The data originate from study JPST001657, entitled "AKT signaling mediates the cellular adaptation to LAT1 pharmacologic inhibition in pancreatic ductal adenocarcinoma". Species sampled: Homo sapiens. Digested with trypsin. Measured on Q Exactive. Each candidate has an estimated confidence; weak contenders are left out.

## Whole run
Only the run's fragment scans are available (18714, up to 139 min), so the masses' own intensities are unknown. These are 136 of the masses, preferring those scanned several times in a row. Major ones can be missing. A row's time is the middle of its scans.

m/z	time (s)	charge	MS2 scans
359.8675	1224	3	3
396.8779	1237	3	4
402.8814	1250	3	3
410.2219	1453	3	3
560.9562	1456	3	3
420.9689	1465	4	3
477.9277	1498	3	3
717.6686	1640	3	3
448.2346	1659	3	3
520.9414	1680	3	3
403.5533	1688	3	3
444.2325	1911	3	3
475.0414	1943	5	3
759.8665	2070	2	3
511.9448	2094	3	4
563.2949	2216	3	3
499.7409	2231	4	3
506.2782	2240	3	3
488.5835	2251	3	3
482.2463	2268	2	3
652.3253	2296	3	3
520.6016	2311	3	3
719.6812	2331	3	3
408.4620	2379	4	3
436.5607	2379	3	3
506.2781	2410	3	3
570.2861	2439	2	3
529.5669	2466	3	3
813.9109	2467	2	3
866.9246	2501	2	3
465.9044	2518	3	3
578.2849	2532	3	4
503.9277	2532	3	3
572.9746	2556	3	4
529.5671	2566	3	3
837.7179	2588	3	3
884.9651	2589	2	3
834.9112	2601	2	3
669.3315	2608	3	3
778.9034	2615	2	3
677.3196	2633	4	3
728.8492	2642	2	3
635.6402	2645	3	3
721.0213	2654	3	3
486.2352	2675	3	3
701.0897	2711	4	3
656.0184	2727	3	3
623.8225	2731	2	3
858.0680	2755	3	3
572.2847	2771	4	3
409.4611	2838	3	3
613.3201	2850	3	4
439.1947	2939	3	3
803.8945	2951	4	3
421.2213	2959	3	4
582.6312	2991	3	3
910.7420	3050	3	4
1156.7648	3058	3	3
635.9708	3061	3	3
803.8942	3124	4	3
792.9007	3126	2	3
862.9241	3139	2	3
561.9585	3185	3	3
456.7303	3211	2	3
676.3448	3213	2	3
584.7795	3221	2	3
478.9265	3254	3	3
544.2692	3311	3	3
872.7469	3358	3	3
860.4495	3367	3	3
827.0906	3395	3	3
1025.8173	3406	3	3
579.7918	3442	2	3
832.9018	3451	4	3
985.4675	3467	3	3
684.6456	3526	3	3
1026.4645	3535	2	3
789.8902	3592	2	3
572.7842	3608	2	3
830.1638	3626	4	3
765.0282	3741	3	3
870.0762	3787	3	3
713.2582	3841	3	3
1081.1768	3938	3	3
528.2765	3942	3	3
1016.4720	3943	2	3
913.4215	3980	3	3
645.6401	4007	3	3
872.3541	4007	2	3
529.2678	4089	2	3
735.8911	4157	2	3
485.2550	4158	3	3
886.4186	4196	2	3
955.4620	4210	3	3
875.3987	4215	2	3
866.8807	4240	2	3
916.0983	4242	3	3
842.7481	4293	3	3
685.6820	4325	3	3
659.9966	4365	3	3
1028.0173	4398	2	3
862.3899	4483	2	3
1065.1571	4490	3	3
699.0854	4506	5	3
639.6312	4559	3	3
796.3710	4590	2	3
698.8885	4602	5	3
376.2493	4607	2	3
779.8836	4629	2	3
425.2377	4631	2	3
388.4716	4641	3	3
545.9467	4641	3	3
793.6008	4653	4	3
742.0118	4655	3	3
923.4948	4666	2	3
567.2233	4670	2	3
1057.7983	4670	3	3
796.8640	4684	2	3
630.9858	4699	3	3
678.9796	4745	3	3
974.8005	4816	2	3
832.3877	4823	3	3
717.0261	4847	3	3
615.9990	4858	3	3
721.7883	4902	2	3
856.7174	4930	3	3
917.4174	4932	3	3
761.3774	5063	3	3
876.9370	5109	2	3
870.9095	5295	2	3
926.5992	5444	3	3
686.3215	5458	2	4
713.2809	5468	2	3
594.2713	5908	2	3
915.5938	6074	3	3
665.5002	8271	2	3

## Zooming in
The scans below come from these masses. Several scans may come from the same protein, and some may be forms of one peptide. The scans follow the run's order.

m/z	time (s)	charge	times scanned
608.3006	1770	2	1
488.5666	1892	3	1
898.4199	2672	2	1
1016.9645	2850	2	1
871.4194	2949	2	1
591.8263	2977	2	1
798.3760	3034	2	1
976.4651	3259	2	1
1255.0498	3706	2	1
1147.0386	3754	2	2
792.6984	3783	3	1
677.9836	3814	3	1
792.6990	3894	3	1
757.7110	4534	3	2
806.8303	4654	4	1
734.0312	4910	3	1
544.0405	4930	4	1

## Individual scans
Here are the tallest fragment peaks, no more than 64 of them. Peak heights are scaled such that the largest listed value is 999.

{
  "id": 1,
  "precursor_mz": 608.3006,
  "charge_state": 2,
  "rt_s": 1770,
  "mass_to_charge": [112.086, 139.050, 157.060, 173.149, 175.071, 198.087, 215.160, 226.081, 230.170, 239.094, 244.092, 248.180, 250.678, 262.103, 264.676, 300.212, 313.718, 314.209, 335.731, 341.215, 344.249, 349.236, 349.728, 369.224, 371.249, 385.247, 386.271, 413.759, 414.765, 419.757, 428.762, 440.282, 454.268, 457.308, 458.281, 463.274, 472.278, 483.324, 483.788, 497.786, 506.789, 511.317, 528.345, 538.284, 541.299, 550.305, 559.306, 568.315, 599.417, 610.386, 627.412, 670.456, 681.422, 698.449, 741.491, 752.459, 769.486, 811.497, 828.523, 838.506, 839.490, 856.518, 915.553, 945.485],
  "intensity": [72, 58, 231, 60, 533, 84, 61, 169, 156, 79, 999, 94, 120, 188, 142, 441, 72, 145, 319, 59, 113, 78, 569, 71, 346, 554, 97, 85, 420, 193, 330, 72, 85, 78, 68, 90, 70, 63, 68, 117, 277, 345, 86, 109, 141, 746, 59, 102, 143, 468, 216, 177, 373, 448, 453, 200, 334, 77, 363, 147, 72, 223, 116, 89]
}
Assignments: b1+ (386.271); b2+ (457.308); b3+ (528.345); b4+ (627.412); b5+ (698.449); b5++ (349.728); b6+ (769.486); b6++ (385.247); b7+ (856.518); b7++ (428.762); b8++ (472.278); y2-H3PO4+ (175.071); y3-H3PO4+ (262.103); b2-NH3+ (440.282); b3-NH3+ (511.317); b4-NH3+ (610.386); b5-NH3+ (681.422); b5-NH3++ (341.215); b6-NH3+ (752.459); b7-H2O+ (838.506); b7-NH3+ (839.490); b7-H2O++ (419.757); b8-H2O++ (463.274); b9-H3PO4++ (506.789); a4+ (599.417); a5+ (670.456); a6+ (741.491); a7+ (828.523); precursor-H3PO4++ (559.306); immonium R-NH3 (112.086); cleaved tag (230.170)
Peptide: [+229.1629]-RAAVAASSS[+79.9663]S 99%

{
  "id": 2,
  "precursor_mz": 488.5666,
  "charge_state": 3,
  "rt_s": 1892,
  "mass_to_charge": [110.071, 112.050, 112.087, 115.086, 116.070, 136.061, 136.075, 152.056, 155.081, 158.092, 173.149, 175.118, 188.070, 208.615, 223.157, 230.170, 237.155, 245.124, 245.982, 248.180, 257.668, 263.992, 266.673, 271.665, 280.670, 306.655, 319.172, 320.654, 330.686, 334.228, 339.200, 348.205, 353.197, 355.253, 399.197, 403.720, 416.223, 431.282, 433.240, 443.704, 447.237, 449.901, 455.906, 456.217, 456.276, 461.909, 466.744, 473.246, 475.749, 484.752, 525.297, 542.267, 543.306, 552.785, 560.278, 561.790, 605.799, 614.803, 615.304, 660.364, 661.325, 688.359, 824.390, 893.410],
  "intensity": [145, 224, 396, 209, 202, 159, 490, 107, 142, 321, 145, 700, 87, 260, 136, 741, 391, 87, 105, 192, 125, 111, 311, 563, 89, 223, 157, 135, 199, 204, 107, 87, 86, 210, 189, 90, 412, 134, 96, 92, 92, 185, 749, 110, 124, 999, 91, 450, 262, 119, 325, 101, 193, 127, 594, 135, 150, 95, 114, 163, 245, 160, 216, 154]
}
Assignments: y1+ (175.118); y3+ (319.172); y4+ (416.223); y4++ (208.615); y5+ (473.246); y6+ (560.278); y7+ (661.325); y8+ (824.390); b2++ (237.155); b3++ (320.654); y1-NH3+ (158.092); y2-NH3+ (245.124); y4-NH3+ (399.197); y5-NH3+ (456.217); y6-H2O+ (542.267); y9-H3PO4+ (893.410); b2-NH3+ (456.276); b3-H3PO4++ (271.665); b4-H3PO4++ (353.197); b5-H3PO4++ (403.720); b5-H2O++ (443.704); b6-H3PO4++ (447.237); b7-H3PO4++ (475.749); b9-H3PO4++ (552.785); precursor-H3PO4+++ (455.906); int(GP) (155.081); immonium R-NH3 (112.087); immonium Y (136.075); cleaved tag (230.170)
Peptide: [+229.1629]-SRS[+79.9663]YTSGPGSR 99%

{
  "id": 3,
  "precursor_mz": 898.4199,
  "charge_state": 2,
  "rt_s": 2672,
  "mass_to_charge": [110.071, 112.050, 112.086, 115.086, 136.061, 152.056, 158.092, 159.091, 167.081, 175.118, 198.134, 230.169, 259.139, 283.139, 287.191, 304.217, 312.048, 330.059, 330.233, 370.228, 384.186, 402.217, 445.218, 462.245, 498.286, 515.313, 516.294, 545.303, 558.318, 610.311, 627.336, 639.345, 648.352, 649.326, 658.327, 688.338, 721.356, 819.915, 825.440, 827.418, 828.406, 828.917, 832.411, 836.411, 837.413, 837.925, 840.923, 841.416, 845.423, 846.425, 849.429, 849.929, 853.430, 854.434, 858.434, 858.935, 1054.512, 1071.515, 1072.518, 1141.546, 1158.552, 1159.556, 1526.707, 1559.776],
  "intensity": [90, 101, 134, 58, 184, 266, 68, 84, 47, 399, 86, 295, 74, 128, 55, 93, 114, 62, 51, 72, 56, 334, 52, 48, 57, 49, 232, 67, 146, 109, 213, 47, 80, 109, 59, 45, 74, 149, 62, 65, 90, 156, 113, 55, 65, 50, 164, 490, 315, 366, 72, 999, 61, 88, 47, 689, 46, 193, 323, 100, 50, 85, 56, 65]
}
Assignments: y1+ (175.118); y3+ (462.245); y7+ (845.423); y9+ (1071.515); b1+ (287.191); b2+ (402.217); b3+ (558.318); y1-NH3+ (158.092); y2-NH3+ (259.139); y3-NH3+ (445.218); y7-H2O+ (827.418); b4-H3PO4+ (627.336); b6-H3PO4+ (853.430); precursor-H3PO4++ (849.429); int(PGQ) (283.139); int(PGQT) (384.186); immonium R-NH3 (112.086); immonium W (159.091); cleaved tag (230.169)
Peptide: [+229.1629]-GDRS[+79.9663]PEPGQTWTR 99%

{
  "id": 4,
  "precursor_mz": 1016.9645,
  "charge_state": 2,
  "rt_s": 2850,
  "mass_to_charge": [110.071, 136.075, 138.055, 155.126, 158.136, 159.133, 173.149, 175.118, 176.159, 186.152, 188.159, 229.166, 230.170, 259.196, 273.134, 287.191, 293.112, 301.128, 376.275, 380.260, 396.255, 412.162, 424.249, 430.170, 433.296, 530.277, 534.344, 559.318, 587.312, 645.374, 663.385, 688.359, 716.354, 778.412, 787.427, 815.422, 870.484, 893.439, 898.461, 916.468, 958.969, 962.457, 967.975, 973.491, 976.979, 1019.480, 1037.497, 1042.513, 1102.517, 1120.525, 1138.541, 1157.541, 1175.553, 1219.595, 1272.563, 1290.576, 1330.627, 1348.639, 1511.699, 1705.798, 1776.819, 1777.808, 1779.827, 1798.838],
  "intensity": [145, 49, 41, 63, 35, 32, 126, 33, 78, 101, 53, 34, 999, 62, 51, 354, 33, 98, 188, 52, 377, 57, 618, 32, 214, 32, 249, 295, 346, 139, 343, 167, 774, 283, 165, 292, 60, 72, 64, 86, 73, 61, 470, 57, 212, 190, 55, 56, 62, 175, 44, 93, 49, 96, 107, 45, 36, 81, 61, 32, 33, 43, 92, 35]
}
Assignments: y1+ (376.275); y2+ (433.296); y3+ (534.344); y4+ (663.385); y5+ (778.412); y6+ (893.439); b1+ (287.191); b2+ (424.249); b3+ (587.312); b4+ (716.354); b5+ (815.422); b6+ (916.468); b7+ (973.491); y4-H2O+ (645.374); y7-H3PO4+ (962.457); y8-H3PO4+ (1019.480); y9-H3PO4+ (1120.525); y10-H3PO4+ (1219.595); y11-H3PO4+ (1348.639); y12-H3PO4+ (1511.699); b6-H2O+ (898.461); b8-H3PO4+ (1042.513); b9-H3PO4+ (1157.541); b10-H3PO4+ (1272.563); a1+ (259.196); a2+ (396.255); a3+ (559.318); a4+ (688.359); a5+ (787.427); precursor-H3PO4++ (967.975); int(HY-CO) (273.134); int(YE) (293.112); int(HY) (301.128); int(HYE-H2O) (412.162); int(HYE) (430.170); immonium H (110.071); immonium Y (136.075); cleaved tag (230.170)
Peptide: [+229.1629]-GHYEVTGS[+79.9663]DDETGK[+229.1629] 99%

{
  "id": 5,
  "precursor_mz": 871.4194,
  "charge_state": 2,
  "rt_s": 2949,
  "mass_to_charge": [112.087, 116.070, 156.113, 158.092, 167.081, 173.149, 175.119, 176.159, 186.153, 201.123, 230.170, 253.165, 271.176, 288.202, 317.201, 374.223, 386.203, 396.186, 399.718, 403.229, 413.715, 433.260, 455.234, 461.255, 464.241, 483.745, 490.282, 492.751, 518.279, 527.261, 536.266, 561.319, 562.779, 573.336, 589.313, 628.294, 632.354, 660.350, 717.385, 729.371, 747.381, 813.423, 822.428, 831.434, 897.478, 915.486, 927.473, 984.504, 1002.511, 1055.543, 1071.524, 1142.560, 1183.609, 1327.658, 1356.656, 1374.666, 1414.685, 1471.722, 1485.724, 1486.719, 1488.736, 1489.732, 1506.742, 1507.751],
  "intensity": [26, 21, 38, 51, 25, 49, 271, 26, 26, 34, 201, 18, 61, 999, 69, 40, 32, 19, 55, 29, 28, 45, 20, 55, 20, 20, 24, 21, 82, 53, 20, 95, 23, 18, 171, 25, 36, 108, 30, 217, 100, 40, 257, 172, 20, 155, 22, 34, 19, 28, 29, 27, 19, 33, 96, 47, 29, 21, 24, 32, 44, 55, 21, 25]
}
Assignments: y1+ (175.119); y2+ (288.202); y3+ (403.229); y5+ (573.336); y7+ (717.385); y9+ (915.486); b1+ (317.201); b2+ (374.223); b3+ (461.255); b4+ (518.279); b5+ (589.313); b6+ (660.350); y1-NH3+ (158.092); y2-NH3+ (271.176); y3-NH3+ (386.203); y9-H2O+ (897.478); y11-H3PO4+ (1055.543); y13-H3PO4+ (1183.609); y15-H3PO4+ (1327.658); b7-H3PO4+ (729.371); b9-H3PO4+ (927.473); b11-H3PO4+ (1071.524); b12-H3PO4+ (1142.560); b14-H3PO4+ (1356.656); a3+ (433.260); a4+ (490.282); a5+ (561.319); a6+ (632.354); precursor-H3PO4++ (822.428); immonium R-NH3 (112.087); cleaved tag (230.170)
Peptide: [+229.1629]-SGSGAAS[+79.9663]PTGSAVDIR 95%

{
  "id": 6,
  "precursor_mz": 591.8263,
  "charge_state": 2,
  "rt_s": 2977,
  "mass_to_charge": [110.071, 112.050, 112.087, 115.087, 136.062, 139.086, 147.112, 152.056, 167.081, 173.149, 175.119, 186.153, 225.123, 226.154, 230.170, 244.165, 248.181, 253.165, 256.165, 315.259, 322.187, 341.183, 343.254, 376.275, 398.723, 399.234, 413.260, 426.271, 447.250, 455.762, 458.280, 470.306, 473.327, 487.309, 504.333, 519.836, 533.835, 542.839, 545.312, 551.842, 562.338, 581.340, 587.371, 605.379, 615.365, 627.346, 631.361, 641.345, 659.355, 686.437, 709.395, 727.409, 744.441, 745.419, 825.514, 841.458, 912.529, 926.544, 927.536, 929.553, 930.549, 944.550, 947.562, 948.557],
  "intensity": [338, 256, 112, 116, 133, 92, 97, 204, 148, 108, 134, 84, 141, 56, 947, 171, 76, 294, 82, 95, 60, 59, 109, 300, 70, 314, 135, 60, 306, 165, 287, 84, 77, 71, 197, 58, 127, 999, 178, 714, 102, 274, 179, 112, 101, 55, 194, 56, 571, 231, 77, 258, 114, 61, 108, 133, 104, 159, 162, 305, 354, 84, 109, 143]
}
Assignments: y1+ (376.275); y2+ (504.333); b3+ (399.234); y2-NH3+ (487.309); y3-H3PO4+ (587.371); y4-H3PO4+ (686.437); b2-H2O+ (225.123); b5-H3PO4+ (581.340); b6-H3PO4+ (709.395); precursor-H3PO4++ (542.839); immonium R-NH3 (112.087); cleaved tag (230.170)
Peptide: [+42.0106]-SIRVT[+79.9663]QK[+229.1629] 95%

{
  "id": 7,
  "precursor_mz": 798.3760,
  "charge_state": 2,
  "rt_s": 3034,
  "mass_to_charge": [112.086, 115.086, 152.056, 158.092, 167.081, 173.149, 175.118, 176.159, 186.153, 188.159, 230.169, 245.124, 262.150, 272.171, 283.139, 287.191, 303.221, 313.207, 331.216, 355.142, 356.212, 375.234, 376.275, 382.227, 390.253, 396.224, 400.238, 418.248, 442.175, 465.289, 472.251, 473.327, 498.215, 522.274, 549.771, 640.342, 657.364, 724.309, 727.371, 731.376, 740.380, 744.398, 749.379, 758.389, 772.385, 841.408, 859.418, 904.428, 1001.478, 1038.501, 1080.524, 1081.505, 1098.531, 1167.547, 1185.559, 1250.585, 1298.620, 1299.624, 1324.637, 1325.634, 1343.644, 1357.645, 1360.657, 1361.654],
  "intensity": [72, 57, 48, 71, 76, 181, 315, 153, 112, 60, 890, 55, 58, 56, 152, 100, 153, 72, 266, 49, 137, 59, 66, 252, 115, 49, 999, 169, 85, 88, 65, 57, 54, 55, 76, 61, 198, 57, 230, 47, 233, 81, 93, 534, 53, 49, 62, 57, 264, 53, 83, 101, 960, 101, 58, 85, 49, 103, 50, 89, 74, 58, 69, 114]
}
Assignments: y1+ (175.118); y2+ (262.150); y3+ (375.234); y6+ (657.364); y7+ (744.398); y8+ (904.428); y9+ (1001.478); y10+ (1098.531); y10++ (549.771); b1+ (331.216); b2+ (498.215); y1-NH3+ (158.092); y2-NH3+ (245.124); y4-NH3+ (472.251); y6-NH3+ (640.342); y7-NH3+ (727.371); y10-H2O+ (1080.524); y10-NH3+ (1081.505); y11-H3PO4+ (1167.547); b2-H3PO4+ (400.238); b6-H3PO4+ (841.408); a1+ (303.221); precursor-H3PO4++ (749.379); int(PAN) (283.139); int(PPC[+57.0215]) (355.142); int(PANL) (396.224); int(PPC[+57.0215]S) (442.175); immonium R-NH3 (112.086); cleaved tag (230.169)
Peptide: [+229.1629]-TS[+79.9663]PPC[+57.0215]SPANLSR 98%

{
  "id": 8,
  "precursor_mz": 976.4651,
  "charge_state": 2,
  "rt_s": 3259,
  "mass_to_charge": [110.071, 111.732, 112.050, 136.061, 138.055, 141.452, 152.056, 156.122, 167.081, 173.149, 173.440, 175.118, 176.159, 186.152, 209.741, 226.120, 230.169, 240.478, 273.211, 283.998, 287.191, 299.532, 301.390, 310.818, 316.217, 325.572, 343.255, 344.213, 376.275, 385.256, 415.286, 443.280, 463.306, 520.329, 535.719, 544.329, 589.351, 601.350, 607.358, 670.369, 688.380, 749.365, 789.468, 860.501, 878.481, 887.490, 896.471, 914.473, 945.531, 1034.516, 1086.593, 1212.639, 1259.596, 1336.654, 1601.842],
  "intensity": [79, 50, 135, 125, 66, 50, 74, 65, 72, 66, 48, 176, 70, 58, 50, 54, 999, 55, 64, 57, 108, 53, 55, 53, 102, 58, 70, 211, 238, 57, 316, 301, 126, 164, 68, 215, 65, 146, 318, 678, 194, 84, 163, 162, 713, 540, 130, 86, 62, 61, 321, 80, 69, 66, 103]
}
Assignments: y1+ (376.275); y2+ (463.306); y3+ (520.329); y4+ (607.358); b1+ (287.191); b2+ (344.213); b3+ (443.280); b4+ (544.329); b5+ (601.350); y4-H2O+ (589.351); y6-H3PO4+ (789.468); y7-H3PO4+ (860.501); y9-H3PO4+ (1086.593); b6-H3PO4+ (670.369); b8-H3PO4+ (896.471); a2+ (316.217); a3+ (415.286); cleaved tag (230.169)
Peptide: [+229.1629]-GGVTGS[+79.9663]PEAS[+79.9663]ISGSK[+229.1629] 95% / [+229.1629]-GGVTGS[+79.9663]PEASIS[+79.9663]GSK[+229.1629] 5%
The fragments leave the site open.

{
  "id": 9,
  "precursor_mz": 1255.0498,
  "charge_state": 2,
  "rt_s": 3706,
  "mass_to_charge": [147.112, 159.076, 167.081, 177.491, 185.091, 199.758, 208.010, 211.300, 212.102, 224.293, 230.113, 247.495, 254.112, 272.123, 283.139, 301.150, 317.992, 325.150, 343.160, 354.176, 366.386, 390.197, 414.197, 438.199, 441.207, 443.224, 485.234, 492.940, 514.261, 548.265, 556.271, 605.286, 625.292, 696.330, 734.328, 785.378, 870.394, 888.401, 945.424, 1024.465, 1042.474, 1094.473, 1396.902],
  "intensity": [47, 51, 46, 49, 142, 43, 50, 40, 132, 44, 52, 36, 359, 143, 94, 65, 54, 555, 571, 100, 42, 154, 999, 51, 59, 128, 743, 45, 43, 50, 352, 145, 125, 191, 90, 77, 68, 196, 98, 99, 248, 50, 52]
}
Assignments: no assignments
Peptide: unknown

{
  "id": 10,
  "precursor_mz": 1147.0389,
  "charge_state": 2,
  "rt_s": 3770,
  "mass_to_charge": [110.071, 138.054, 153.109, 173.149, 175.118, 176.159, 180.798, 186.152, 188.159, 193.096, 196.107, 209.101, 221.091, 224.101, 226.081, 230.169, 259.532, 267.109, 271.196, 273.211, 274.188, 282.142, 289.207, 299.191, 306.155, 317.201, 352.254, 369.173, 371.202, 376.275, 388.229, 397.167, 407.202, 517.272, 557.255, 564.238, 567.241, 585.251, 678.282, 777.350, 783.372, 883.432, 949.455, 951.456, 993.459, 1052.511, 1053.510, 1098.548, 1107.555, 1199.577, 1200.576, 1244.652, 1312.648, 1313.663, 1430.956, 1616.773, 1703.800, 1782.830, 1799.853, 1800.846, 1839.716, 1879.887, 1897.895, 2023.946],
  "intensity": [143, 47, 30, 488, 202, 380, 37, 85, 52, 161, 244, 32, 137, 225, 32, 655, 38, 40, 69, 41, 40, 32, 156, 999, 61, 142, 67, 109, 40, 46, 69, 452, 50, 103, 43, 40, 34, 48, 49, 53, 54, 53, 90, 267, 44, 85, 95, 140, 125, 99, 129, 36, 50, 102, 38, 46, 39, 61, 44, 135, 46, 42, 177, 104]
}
Assignments: y1+ (175.118); y2+ (274.188); y3+ (388.229); y4+ (517.272); y6+ (783.372); y8+ (951.456); y9+ (1052.511); y10+ (1199.577); y11+ (1312.648); y16+ (1799.853); b1+ (397.167); y3-NH3+ (371.202); y16-NH3+ (1782.830); y17-NH3+ (1879.887); b7-H3PO4+ (883.432); a1+ (369.173); int(PPS) (282.142); int(PAH) (306.155); int(TPAH) (407.202); int(PAHEE) (564.238); int(PPSSSE) (585.251); int(PAHEEN) (678.282); immonium H (110.071); cleaved tag (230.169); y9+ 13C (1053.510); y10+ 13C (1200.576)
Peptide: [+229.1629]-S[+79.9663]PPSSSEIFTPAHEENVR 99%

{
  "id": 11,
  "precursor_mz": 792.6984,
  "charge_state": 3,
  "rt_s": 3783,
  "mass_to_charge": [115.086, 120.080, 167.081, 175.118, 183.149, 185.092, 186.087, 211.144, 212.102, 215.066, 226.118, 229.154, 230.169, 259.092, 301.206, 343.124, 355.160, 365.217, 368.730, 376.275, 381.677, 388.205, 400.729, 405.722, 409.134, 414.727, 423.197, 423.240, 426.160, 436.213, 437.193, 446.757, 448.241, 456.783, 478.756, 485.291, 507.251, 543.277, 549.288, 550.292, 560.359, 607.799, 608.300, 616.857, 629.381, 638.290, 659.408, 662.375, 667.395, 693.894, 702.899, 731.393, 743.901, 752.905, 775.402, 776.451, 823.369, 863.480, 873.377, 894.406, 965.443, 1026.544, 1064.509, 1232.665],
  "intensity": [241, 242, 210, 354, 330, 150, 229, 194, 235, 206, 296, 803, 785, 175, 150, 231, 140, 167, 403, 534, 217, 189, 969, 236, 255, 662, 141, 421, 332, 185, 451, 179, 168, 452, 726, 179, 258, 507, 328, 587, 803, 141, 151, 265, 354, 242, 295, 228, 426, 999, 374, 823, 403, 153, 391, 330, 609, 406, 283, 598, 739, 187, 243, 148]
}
Assignments: y1+ (175.118); y4+ (436.213); y5+ (507.251); y6+ (638.290); y8+ (823.369); y9+ (894.406); y10+ (965.443); y11+ (1064.509); b1+ (301.206); b2+ (448.241); b3+ (549.288); b4+ (662.375); b3-CH4SO+ (485.291); b5-H3PO4+ (731.393); int(PQE) (355.160); cleaved tag (230.169)
Peptide: [+229.1629]-AM[+15.9949]TLS[+79.9663]PQEEVAAGQMASSSR 99%

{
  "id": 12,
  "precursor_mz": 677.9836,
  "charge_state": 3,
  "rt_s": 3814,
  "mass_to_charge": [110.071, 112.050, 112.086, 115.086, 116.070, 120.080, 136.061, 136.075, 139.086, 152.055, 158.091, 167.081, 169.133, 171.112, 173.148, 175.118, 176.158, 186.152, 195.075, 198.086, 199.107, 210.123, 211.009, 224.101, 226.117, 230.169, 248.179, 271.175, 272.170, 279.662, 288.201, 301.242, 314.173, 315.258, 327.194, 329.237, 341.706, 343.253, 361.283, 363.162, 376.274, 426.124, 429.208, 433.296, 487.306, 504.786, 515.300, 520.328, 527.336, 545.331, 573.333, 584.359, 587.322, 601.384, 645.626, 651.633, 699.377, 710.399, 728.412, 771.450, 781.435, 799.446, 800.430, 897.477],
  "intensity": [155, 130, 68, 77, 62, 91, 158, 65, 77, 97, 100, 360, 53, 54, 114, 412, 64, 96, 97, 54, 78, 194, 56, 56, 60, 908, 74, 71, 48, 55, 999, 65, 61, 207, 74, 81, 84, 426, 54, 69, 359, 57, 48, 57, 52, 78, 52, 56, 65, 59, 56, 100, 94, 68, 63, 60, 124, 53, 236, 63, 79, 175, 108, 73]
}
Against scan 5, the neutral mass is about 290.10 Da heavier. The peaks in common include that scan's y1+, y2+ and y5+.
Assignments: y1+ (175.118); y2+ (288.201); y5+ (573.333); b1+ (343.253); b3+ (527.336); b4+ (584.359); b6+ (728.412); b7+ (799.446); y1-NH3+ (158.091); y2-NH3+ (271.175); y7-H3PO4+ (699.377); y9-H3PO4+ (897.477); b6-H2O+ (710.399); b7-H2O+ (781.435); a1+ (315.258); a7+ (771.450); immonium R-NH3 (112.086); cleaved tag (230.169)
Peptide: [+229.1629]-LPSGSGAAS[+79.9663]PTGS[+79.9663]AVDIR 90% / [+229.1629]-LPSGSGAAS[+79.9663]PT[+79.9663]GSAVDIR 10%
The fragments leave the site open.

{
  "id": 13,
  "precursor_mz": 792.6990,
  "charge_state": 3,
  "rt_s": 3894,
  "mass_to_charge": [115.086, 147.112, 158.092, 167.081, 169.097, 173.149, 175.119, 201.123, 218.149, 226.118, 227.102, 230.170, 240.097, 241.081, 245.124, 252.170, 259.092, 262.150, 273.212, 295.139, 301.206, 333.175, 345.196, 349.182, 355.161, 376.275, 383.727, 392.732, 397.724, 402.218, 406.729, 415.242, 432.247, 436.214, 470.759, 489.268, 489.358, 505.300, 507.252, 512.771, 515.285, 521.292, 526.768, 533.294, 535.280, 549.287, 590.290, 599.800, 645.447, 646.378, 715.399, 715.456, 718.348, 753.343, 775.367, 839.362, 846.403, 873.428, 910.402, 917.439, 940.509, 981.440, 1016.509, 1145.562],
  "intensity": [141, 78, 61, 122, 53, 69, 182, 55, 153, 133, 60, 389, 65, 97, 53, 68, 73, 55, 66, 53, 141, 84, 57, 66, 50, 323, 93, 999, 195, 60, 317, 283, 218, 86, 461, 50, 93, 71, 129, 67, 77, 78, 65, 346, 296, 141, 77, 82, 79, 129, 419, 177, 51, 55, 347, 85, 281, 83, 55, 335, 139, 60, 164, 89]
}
Same precursor as scan 11, but 2 min later. A modification may sit on another residue here, which would move the fragments between the two sites. Recurring here: scan 11's b1+, y1+, y4+ and y5+.
Assignments: y1+ (175.119); y2+ (262.150); y3+ (349.182); y4+ (436.214); y5+ (507.252); y8+ (839.362); y9+ (910.402); y10+ (981.440); b1+ (301.206); b2+ (432.247); b3+ (533.294); b4+ (646.378); y1-NH3+ (158.092); y2-NH3+ (245.124); y6-CH4SO+ (590.290); y7-CH4SO+ (718.348); y8-CH4SO+ (775.367); y9-CH4SO+ (846.403); y10-CH4SO+ (917.439); y11-CH4SO+ (1016.509); b3-H2O+ (515.285); b5-H3PO4+ (715.399); b7-H3PO4+ (940.509); a1+ (273.212); a3+ (505.300); int(PQE) (355.161); cleaved tag (230.170)
Peptide: [+229.1629]-AMTLS[+79.9663]PQEEVAAGQM[+15.9949]ASSSR 99%

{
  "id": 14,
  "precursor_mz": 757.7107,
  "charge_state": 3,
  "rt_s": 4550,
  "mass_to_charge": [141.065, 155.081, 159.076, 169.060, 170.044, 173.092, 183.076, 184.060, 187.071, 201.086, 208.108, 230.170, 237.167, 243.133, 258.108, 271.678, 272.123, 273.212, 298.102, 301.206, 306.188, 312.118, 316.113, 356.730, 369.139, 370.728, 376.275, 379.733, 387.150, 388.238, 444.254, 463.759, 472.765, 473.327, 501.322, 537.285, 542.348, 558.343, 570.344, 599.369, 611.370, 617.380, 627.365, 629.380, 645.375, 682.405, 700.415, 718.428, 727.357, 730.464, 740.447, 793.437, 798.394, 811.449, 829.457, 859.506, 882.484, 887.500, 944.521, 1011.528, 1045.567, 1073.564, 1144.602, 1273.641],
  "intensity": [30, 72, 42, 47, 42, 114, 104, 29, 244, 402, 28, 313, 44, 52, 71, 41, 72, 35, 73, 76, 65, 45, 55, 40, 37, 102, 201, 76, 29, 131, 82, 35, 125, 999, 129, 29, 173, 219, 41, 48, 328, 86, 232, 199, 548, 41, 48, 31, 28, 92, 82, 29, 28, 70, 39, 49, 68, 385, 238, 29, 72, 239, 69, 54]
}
Assignments: y1+ (376.275); y2+ (473.327); y2++ (237.167); y4+ (727.357); y5+ (798.394); b1+ (301.206); b2+ (388.238); b3+ (501.322); b4+ (558.343); b5+ (645.375); b7+ (887.500); b8+ (944.521); b9+ (1073.564); b10+ (1144.602); b11+ (1273.641); y3-H3PO4+ (542.348); y3-H3PO4++ (271.678); y4-H3PO4+ (629.380); y5-H3PO4+ (700.415); y6-H3PO4+ (829.457); b5-H2O+ (627.365); b6-H2O+ (740.447); a1+ (273.212); a5+ (617.380); a7+ (859.506); a9+ (1045.567); int(AS-H2O) (141.065); int(AS) (159.076); int(EG-H2O) (169.060); int(EA-CO) (173.092); int(EA-H2O) (183.076); int(EG) (187.071); int(EA) (201.086); int(LE) (243.133); int(GEA) (258.108); int(AEA) (272.123); int(EGE-H2O) (298.102); int(EGE) (316.113); int(EGEA) (387.150); cleaved tag (230.170)
Peptide: [+229.1629]-ASLGSLEGEAEAEASS[+79.9663]PK[+229.1629] 99%

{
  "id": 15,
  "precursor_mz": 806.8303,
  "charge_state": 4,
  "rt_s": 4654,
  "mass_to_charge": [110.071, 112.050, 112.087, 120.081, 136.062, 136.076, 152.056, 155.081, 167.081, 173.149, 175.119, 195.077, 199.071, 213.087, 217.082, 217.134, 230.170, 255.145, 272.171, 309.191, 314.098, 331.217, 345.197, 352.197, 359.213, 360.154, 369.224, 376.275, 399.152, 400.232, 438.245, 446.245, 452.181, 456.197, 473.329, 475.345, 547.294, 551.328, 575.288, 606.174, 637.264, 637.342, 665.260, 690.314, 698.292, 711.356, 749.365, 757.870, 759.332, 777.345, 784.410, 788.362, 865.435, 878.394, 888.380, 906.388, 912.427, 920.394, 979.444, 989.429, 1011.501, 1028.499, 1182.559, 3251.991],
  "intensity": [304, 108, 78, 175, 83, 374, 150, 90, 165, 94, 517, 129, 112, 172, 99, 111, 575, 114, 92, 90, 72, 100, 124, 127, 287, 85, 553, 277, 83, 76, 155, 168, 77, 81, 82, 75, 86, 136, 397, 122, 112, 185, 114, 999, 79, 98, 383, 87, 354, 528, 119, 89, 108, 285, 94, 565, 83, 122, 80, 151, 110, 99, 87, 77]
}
Assignments: no assignments
Peptide: no peptide assigned

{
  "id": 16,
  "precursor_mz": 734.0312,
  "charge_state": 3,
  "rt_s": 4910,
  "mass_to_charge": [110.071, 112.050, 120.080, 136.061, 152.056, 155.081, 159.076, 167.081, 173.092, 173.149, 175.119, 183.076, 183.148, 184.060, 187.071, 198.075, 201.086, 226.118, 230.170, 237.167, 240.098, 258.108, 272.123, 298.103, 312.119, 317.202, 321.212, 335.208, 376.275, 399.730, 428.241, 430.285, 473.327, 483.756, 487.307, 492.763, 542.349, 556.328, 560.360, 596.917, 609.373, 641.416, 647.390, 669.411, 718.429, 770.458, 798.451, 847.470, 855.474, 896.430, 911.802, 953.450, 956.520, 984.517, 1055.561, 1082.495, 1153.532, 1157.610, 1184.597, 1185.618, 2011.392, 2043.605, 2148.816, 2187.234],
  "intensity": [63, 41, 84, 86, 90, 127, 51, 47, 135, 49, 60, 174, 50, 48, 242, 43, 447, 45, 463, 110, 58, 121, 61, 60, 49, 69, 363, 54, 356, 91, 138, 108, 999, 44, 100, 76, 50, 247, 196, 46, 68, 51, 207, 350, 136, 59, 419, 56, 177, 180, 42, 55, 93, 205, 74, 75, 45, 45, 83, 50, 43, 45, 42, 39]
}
Compared with scan 14, this peptide measures about 71.04 Da lighter. The peaks in common include scan 14's y1+, y2+ and y2++. Shifted by that mass: scan 14's b2+ to 317.202 (b1+ here), b3+ to 430.285 (b2+ here), b4+ to 487.307 (b3+ here).
Assignments: y1+ (376.275); y2+ (473.327); y2++ (237.167); y3+ (560.360); y4+ (647.390); y5+ (718.429); y6+ (847.470); b1+ (317.202); b2+ (430.285); b3+ (487.307); b6+ (896.430); b7+ (953.450); b8+ (1082.495); b9+ (1153.532); y3-H2O+ (542.349); b4-H3PO4+ (556.328); b5-H3PO4+ (669.411); b6-H3PO4+ (798.451); b7-H3PO4+ (855.474); b8-H3PO4+ (984.517); b9-H3PO4+ (1055.561); b10-H3PO4+ (1184.597); int(AS) (159.076); int(EA-CO) (173.092); int(EA-H2O) (183.076); int(EG) (187.071); int(EA) (201.086); int(GEA-H2O) (240.098); int(GEA) (258.108); int(AEA) (272.123); cleaved tag (230.170)
Peptide: [+229.1629]-SLGS[+79.9663]LEGEAEAEASSPK[+229.1629] 99%

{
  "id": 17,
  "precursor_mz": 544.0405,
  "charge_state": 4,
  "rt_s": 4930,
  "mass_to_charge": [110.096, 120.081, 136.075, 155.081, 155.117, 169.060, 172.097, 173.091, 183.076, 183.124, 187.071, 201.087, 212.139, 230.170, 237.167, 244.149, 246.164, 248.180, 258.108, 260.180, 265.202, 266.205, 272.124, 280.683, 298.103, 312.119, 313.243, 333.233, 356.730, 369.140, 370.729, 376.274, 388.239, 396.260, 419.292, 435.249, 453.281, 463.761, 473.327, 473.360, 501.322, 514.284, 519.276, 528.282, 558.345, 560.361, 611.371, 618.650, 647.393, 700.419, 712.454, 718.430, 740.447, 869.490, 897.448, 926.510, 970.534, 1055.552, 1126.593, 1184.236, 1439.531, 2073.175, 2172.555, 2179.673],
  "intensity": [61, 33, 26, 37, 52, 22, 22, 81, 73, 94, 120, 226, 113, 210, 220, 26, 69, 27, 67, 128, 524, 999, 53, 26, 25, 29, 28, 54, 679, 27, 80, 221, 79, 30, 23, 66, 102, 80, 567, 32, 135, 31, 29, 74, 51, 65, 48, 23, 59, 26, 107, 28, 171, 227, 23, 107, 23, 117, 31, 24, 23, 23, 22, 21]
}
Compared with scan 14, this peptide measures about 97.98 Da lighter. Recurring here: that scan's b2+, b3+, b4+, y1+, y2+ and y2++.
Assignments: y1+ (376.274); y2+ (473.327); y2++ (237.167); y3+ (560.361); y3++ (280.683); y4+ (647.393); y5+ (718.430); b2+ (388.239); b3+ (501.322); b4+ (558.345); b6+ (740.447); b7+ (869.490); b8+ (926.510); b9+ (1055.552); b10+ (1126.593); y5-H2O+ (700.419); a6+ (712.454); int(GEA) (258.108); int(AEA) (272.124); cleaved tag (230.170)
Peptide: [+229.1629]-ASLGS[-18.0106]LEGEAEAEASSPK[+229.1629] 85%

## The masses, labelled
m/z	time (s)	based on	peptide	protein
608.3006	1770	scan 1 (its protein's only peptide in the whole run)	[+229.1629]-RAAVAASSS[+79.9663]S	RPL37 (rests on one peptide)
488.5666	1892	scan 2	[+229.1629]-SRS[+79.9663]YTSGPGSR	KRT8 (or a close relative)
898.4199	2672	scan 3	[+229.1629]-GDRS[+79.9663]PEPGQTWTR	AHNAK
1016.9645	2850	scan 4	[+229.1629]-GHYEVTGS[+79.9663]DDETGK[+229.1629]	AHNAK
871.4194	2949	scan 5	[+229.1629]-SGSGAAS[+79.9663]PTGSAVDIR	AHNAK
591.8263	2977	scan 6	[+42.0106]-SIRVT[+79.9663]QK[+229.1629]	KRT8 (or a close relative)
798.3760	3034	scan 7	[+229.1629]-TS[+79.9663]PPC[+57.0215]SPANLSR	PCYT1A
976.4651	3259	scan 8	[+229.1629]-GGVTGS[+79.9663]PEAS[+79.9663]ISGSK[+229.1629] (site uncertain)	AHNAK
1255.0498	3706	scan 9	not assigned	-
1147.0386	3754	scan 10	[+229.1629]-S[+79.9663]PPSSSEIFTPAHEENVR	MCRIP1
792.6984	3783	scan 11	[+229.1629]-AM[+15.9949]TLS[+79.9663]PQEEVAAGQMASSSR	TACC3
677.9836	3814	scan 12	[+229.1629]-LPSGSGAAS[+79.9663]PTGS[+79.9663]AVDIR (site uncertain)	AHNAK
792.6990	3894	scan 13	[+229.1629]-AMTLS[+79.9663]PQEEVAAGQM[+15.9949]ASSSR	TACC3
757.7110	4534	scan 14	[+229.1629]-ASLGSLEGEAEAEASS[+79.9663]PK[+229.1629]	AHNAK
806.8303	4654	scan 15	not assigned	-
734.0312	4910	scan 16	[+229.1629]-SLGS[+79.9663]LEGEAEAEASSPK[+229.1629]	AHNAK
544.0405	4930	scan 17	[+229.1629]-ASLGS[-18.0106]LEGEAEAEASSPK[+229.1629]	AHNAK

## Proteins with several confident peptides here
- Scans 2 and 6: 2 peptides of Keratin, type II cytoskeletal 8 (KRT8, P05787). These scans cover residues 2-8 and 22-32 of its 483 residues.
- Scans 3, 4, 5, 8, 12, 14, 16 and 17: 7 peptides of Neuroblast differentiation-associated protein AHNAK (AHNAK, Q09666). These scans cover residues 90-102, 208-225, 5726-5740, 5748-5765 and 5834-5847 of its 5890 residues.